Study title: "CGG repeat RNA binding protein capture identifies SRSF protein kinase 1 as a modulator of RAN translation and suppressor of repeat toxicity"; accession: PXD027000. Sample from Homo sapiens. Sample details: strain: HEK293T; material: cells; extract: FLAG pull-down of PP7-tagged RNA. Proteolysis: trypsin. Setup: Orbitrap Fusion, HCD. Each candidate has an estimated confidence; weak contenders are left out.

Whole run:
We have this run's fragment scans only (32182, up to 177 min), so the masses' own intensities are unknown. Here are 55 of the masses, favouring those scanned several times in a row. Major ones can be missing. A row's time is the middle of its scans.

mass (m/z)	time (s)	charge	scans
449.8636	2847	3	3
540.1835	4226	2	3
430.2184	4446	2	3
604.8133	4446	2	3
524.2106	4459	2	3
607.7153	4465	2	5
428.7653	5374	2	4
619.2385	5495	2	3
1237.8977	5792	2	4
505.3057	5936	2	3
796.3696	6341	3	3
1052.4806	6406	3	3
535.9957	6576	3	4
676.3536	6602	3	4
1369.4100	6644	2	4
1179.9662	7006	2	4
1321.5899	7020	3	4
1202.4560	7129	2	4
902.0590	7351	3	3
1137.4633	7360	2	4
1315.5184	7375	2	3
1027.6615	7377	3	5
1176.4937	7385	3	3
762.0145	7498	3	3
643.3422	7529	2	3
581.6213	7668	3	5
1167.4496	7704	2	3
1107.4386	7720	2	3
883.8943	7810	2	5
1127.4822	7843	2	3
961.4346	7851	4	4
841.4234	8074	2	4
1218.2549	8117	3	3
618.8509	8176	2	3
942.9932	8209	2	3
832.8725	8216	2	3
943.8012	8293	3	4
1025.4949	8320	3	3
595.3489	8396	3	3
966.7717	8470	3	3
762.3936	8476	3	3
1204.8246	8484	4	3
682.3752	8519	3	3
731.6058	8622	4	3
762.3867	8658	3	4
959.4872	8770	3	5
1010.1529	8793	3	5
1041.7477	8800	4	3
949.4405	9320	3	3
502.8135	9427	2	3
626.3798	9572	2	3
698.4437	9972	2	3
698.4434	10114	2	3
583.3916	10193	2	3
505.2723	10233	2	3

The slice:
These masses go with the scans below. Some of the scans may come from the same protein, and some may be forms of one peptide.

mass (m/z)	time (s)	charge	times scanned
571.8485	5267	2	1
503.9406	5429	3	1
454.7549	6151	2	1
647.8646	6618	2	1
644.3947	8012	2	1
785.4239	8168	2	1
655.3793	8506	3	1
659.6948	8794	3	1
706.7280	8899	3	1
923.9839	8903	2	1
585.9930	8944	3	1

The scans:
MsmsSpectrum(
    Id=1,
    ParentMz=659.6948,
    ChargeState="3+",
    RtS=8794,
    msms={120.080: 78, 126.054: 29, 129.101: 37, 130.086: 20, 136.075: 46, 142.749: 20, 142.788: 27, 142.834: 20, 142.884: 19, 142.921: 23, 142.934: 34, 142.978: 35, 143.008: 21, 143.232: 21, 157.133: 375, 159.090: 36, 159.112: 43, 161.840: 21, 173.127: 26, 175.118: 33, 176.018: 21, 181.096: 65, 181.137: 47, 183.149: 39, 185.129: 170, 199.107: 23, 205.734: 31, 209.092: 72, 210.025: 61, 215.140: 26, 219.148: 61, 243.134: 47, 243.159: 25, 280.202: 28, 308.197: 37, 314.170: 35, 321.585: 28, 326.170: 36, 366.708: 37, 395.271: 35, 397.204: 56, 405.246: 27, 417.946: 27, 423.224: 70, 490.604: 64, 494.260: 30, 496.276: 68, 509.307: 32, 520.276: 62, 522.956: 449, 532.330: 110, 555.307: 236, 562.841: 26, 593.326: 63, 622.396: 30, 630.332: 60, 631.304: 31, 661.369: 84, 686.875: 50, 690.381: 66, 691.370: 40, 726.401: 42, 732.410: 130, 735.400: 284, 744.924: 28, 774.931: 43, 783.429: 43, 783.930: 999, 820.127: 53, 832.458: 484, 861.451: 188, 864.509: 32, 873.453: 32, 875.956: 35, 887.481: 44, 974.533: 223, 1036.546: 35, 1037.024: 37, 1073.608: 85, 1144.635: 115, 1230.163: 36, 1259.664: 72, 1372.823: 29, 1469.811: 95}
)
Matches: {"AIEPPPLDAVIEAEHTLR[+6.0201]": 0.99}
Protein: ATP-dependent RNA helicase A (DHX9, Q08211)
Fragment matches: y1 181.137 | y3 395.271 | y4 532.330 | y5 661.369 | y6 732.410 | y6++ 366.708 | y7 861.451 | y8 974.533 | y9 1073.608 | y10 1144.635 | y11 1259.664 | y11++ 630.332 | y12++ 686.875 | y13 1469.811 | y13++ 735.400 | y14++ 783.930 | y15++ 832.458 | y15+++ 555.307 | b2 185.129 | b3 314.170 | y13-H2O++ 726.401 | y14-H2O++ 774.931 | a2 157.133 | internal TL 215.140 | internal IE 243.134 | internal PPL 308.197 | internal PLD 326.170 | internal PLDA 397.204 | internal PPPL 405.246 | internal PPLD 423.224 | internal PPLDA 494.260 | internal PLDAV 496.276 | internal PPPLD 520.276 | internal PPLDAV 593.326

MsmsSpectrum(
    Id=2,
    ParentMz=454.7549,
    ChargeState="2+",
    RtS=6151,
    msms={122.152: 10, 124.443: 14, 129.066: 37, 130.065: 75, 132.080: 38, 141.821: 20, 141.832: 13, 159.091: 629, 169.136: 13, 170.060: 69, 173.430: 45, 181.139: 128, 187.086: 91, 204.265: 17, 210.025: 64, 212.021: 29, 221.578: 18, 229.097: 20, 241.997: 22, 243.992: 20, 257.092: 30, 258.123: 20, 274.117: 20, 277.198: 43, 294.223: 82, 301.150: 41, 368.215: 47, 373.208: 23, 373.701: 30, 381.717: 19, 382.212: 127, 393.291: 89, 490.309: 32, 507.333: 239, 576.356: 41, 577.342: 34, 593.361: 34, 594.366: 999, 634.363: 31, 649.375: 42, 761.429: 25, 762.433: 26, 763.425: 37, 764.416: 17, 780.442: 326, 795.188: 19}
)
Matches: {"GAWSNVLR[+6.0201]": 0.99}
Protein: ADP/ATP translocase 2 (SLC25A5, P05141) (or a close relative)
Fragment matches: y1 181.139 | y2 294.223 | y3 393.291 | y4 507.333 | y5 594.366 | y6 780.442 | b2 129.066 | y2-NH3 277.198 | y4-NH3 490.309 | y5-H2O 576.356 | y5-NH3 577.342 | y6-H2O 762.433 | y6-NH3 763.425 | y6-H2O++ 381.717 | y6-NH3++ 382.212 | internal AW 258.123 | internal WS 274.117 | internal SNV 301.150 | imm(W) 159.091

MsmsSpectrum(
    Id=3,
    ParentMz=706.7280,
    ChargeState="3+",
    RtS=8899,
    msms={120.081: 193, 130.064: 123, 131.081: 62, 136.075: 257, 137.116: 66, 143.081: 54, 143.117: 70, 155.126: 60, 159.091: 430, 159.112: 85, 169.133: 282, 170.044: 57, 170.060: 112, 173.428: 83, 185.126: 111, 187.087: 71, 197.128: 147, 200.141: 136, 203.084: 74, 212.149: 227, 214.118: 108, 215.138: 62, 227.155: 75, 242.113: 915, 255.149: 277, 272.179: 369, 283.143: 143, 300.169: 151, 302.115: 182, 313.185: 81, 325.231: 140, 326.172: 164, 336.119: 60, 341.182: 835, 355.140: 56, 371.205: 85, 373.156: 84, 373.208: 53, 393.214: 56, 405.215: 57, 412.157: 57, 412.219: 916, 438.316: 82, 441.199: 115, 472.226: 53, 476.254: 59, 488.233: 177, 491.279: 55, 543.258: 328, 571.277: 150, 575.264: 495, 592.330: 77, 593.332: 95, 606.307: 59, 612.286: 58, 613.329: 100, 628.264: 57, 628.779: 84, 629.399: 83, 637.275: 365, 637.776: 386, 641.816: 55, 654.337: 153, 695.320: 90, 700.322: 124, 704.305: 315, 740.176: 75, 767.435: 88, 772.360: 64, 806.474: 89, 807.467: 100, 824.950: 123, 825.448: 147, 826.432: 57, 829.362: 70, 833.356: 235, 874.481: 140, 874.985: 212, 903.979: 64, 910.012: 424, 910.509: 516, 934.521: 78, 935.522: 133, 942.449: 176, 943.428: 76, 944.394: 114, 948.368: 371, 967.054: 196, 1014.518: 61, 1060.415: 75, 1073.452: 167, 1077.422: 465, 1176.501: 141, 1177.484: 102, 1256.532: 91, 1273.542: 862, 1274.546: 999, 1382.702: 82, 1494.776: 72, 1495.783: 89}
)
Matches: {"WLAVDYENVR[+10.0083]PDIVLLGK[+8.0142]": 0.90}
Protein: Ornithine aminotransferase, mitochondrial (OAT, P04181)
Fragment matches: y1 155.126 | y2 212.149 | y3 325.231 | y4 438.316 | y13++ 767.435 | y14++ 824.950 | y15++ 874.481 | y16++ 910.012 | b2 300.169 | b3 371.205 | y1-H2O 137.116 | a2 272.179 | imm(Y) 136.075 | imm(W) 159.091 | y14++ isotope 825.448 | y15++ isotope 874.985 | y16++ isotope 910.509

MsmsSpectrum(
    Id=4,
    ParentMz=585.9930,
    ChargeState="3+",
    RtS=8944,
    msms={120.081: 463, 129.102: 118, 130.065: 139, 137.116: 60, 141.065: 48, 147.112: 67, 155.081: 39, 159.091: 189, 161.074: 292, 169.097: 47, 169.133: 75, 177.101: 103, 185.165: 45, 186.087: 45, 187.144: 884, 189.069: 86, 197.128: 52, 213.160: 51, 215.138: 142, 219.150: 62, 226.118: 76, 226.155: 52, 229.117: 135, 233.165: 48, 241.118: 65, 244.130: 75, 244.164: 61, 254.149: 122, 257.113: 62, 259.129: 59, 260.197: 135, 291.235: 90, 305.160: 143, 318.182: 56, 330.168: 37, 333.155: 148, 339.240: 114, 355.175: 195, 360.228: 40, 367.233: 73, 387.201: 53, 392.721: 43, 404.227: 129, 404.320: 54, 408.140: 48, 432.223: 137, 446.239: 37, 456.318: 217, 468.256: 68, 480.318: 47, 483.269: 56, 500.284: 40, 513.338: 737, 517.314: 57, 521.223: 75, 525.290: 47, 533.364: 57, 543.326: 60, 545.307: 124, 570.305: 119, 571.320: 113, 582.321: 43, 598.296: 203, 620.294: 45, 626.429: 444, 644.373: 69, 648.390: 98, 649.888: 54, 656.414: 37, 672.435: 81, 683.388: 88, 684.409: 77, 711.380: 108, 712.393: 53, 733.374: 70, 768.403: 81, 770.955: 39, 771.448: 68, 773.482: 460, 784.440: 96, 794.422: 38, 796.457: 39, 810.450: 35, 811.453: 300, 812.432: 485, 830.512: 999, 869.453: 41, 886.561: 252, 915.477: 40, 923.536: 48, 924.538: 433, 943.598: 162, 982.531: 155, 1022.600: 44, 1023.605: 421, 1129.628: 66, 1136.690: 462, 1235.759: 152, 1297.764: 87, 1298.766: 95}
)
Matches: {"GMGGAFVLVLYDEIK[+8.0142]K[+8.0142]": 0.50, "GMGGAFVLVLYDELK[+8.0142]K[+8.0142]": 0.50}
The sequence fits with Ile and with Leu.
Protein: ADP/ATP translocase 2 (SLC25A5, P05141) (or a close relative)
Fragment matches (best match): y2 291.235 | y3 404.320 | y4 533.364 | y5 648.390 | y6 811.453 | y7 924.538 | y8 1023.605 | y9 1136.690 | y10 1235.759 | b2 189.069 | b6 521.223 | b8 733.374 | y1-H2O 137.116 | y6-NH3 794.422 | a2 161.074 | internal GGA 186.087 | internal AFV 318.182 | internal GGAF 333.155 | internal FVL 360.228 | internal YDE 408.140 | imm(F) 120.081

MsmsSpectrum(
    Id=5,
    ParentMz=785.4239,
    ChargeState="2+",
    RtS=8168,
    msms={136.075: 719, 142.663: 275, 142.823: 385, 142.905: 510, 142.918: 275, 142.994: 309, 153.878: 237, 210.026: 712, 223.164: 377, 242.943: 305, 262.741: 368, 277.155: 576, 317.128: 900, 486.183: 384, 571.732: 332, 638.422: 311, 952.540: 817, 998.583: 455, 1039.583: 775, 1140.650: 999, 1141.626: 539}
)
Matches: {"MANITSSQILDQLK[+8.0142]": 0.75}
Protein: Ubiquitin-associated protein 2 (UBAP2, Q5T6F2), if the peptide is right
Fragment matches: y8 952.540 | y9 1039.583 | y10 1140.650 | b3 317.128

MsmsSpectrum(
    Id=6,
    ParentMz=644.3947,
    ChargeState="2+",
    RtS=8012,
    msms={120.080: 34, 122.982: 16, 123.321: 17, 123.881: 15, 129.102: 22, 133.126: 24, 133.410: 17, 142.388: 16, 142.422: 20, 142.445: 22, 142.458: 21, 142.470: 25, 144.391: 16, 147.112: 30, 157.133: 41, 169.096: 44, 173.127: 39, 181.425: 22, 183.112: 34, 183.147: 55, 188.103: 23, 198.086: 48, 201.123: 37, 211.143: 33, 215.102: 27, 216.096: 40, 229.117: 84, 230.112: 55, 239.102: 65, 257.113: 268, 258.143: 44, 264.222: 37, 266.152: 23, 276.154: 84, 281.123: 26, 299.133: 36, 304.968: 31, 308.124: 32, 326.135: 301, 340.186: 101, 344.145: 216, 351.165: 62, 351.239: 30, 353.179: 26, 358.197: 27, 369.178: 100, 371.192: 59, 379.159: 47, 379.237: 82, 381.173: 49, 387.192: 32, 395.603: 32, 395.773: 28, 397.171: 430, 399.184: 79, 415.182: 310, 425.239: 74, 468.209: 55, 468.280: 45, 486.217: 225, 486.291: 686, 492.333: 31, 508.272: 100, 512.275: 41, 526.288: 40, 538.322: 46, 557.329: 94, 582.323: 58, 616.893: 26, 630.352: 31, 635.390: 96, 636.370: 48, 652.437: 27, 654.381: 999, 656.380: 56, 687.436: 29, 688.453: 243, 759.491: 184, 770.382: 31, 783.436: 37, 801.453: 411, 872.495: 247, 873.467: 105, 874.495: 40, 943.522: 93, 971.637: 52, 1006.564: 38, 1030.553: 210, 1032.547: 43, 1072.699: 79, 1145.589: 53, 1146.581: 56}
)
Matches: {"QSTVLAPVIDLK[+4.0251]": 0.65}
Protein: Splicing factor 45 (RBM17, Q96I25), if the peptide is right
Fragment matches: y2 264.222 | y4 492.333 | y6 688.453 | y7 759.491 | y9 971.637 | y10 1072.699 | b2 216.096 | y1-H2O 133.126 | b2-H2O 198.086 | b3-H2O 299.133 | b4-NH3 399.184 | b5-NH3 512.275 | b6-H2O 582.323 | b10-H2O 1006.564 | a2 188.103 | precursor-H2O++ 635.390

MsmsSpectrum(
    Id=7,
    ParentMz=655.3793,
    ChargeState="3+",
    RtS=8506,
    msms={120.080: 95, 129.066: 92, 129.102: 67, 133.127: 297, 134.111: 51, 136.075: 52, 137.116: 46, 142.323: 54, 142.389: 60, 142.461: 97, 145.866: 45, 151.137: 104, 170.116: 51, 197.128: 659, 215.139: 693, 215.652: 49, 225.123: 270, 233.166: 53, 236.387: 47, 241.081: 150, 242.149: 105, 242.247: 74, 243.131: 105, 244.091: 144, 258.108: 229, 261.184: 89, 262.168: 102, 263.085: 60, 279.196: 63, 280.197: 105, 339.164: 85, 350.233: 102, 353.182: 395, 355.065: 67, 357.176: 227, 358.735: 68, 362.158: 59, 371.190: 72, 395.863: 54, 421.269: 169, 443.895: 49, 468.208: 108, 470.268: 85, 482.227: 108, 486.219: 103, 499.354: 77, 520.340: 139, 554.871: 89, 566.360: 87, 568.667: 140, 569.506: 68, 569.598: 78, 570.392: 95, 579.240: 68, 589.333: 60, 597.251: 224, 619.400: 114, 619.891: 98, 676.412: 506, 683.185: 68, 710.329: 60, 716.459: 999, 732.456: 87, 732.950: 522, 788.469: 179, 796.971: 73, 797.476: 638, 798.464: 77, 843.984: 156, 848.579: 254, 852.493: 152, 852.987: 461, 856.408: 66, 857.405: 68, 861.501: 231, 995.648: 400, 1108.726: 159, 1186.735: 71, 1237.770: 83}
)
Matches: {"ELQELNELFK[+4.0251]PVVAAQK[+4.0251]": 0.99}
Protein: Zinc finger CCCH domain-containing protein 15 (ZC3H15, Q8WU90)
Fragment matches: y1 151.137 | y2 279.196 | y3 350.233 | y4 421.269 | y5 520.340 | y6 619.400 | y7 716.459 | y7++ 358.735 | y8 848.579 | y9 995.648 | y10 1108.726 | y10++ 554.871 | y11 1237.770 | y12++ 676.412 | y13++ 732.950 | y14++ 797.476 | y15++ 861.501 | b2 243.131 | b3 371.190 | b7 856.408 | y1-H2O 133.127 | y1-NH3 134.111 | y2-H2O 261.184 | y2-NH3 262.168 | y14-H2O++ 788.469 | y15-H2O++ 852.493 | y15-NH3++ 852.987 | b2-H2O 225.123 | b3-H2O 353.182 | b4-H2O 482.227 | b6-NH3 710.329 | a2 215.139 | internal PV 197.128 | internal LQ 242.149 | internal NE 244.091 | internal QE 258.108 | internal FK[+4.0251] 280.197 | internal ELN-H2O 339.164 | internal ELN 357.176 | internal ELNE 486.219 | imm(F) 120.080 | b7 isotope 857.405

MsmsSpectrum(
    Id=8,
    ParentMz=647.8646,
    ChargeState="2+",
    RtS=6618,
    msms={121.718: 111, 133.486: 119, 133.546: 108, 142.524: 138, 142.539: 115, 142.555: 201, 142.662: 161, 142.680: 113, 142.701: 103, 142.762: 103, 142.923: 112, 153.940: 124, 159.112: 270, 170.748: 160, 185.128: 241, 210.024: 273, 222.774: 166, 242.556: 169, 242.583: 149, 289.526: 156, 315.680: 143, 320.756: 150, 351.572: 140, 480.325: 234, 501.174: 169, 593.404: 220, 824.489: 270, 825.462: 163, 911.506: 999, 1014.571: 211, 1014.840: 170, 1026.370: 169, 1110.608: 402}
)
Matches: {"LAAQSC[+57.0215]ALSLVR[+6.0201]": 0.85}
Protein: ATP-dependent RNA helicase A (DHX9, Q08211)
Fragment matches: y4 480.325 | y5 593.404 | y7 824.489 | y8 911.506 | y10 1110.608 | b2 185.128

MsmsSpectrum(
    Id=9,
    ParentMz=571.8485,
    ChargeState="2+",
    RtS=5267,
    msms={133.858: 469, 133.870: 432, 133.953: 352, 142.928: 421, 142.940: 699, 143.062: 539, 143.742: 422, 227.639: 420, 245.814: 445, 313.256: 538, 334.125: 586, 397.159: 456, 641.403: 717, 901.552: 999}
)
Matches: {"QIFLGGVDK[+4.0251]R[+6.0201]": 0.45}
Protein: ADP/ATP translocase 2 (SLC25A5, P05141), if the peptide is right
Fragment matches: y2 313.256 | y6 641.403 | y8 901.552

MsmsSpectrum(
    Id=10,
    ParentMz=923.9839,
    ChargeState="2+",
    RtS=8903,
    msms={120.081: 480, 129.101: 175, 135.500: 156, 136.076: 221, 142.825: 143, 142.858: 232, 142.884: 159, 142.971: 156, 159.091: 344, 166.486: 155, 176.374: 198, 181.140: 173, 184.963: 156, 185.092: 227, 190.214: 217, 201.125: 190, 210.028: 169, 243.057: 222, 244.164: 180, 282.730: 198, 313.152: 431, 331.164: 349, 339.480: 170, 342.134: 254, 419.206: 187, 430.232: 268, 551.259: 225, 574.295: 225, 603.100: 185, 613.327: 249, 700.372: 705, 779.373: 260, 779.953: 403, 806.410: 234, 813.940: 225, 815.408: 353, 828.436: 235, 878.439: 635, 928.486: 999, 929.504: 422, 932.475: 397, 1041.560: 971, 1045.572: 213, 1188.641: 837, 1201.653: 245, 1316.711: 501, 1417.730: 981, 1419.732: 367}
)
Matches: {"TTQVTQFILDNYIER[+6.0201]": 0.99}
Protein: ATP-dependent DNA/RNA helicase DHX36 (DHX36, Q9H2U1)
Fragment matches: y1 181.140 | y5 700.372 | y6 815.408 | y7 928.486 | y8 1041.560 | y9 1188.641 | y10 1316.711 | y11 1417.730 | b3 331.164 | b4 430.232 | b7 806.410 | y13-H2O++ 813.940 | b2-H2O 185.092 | b3-H2O 313.152 | internal VT 201.125 | imm(F) 120.081 | imm(Y) 136.076

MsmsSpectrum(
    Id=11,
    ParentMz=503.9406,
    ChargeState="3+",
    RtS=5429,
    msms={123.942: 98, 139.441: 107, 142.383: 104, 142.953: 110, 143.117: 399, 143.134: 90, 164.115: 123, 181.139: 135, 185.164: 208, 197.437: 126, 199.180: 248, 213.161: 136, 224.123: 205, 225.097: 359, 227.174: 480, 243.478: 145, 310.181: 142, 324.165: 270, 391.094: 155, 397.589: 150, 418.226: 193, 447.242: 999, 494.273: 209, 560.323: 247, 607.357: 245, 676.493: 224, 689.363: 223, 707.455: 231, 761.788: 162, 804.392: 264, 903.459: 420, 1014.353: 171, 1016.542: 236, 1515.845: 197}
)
Matches: {"GISHVIVDEIHER[+6.0201]": 0.99}
Protein: ATP-dependent RNA helicase A (DHX9, Q08211)
Fragment matches: y1 181.139 | y2 310.181 | y3 447.242 | y3++ 224.123 | y4 560.323 | y5 689.363 | y6 804.392 | y7 903.459 | y8 1016.542 | y10+++ 418.226 | b5 494.273 | b6 607.357 | y1-NH3 164.115 | a2 143.117 | internal SH 225.097 | internal SHV 324.165

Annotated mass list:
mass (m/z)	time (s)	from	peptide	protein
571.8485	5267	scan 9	QIFLGGVDK[+4.0251]R[+6.0201] (only a guess)	SLC25A5, if the peptide is right
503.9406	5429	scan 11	GISHVIVDEIHER[+6.0201]	DHX9
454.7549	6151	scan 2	GAWSNVLR[+6.0201]	SLC25A5 (or a close relative)
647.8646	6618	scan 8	LAAQSC[+57.0215]ALSLVR[+6.0201]	DHX9
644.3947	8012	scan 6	QSTVLAPVIDLK[+4.0251] (uncertain)	RBM17, if the peptide is right
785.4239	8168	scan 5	MANITSSQILDQLK[+8.0142] (uncertain)	UBAP2, if the peptide is right
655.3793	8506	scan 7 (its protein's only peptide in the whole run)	ELQELNELFK[+4.0251]PVVAAQK[+4.0251]	ZC3H15 (rests on one peptide)
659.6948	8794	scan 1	AIEPPPLDAVIEAEHTLR[+6.0201]	DHX9
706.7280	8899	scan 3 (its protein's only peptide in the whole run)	WLAVDYENVR[+10.0083]PDIVLLGK[+8.0142]	OAT (rests on one peptide)
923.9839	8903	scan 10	TTQVTQFILDNYIER[+6.0201]	DHX36
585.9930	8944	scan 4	GMGGAFVLVLYDEIK[+8.0142]K[+8.0142] (I or L uncertain)	SLC25A5 (or a close relative)

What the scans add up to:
- Scans 1, 8 and 11: 3 peptides of ATP-dependent RNA helicase A (DHX9, Q08211). These scans cover residues 237-248, 504-516 and 820-837 of its 1270 residues.
- Scans 2 and 4: 2 peptides of ADP/ATP translocase 2 (SLC25A5, P05141). These scans cover residues 273-296 of its 298 residues. Each could also come from a close relative. Scan 9 may belong here too.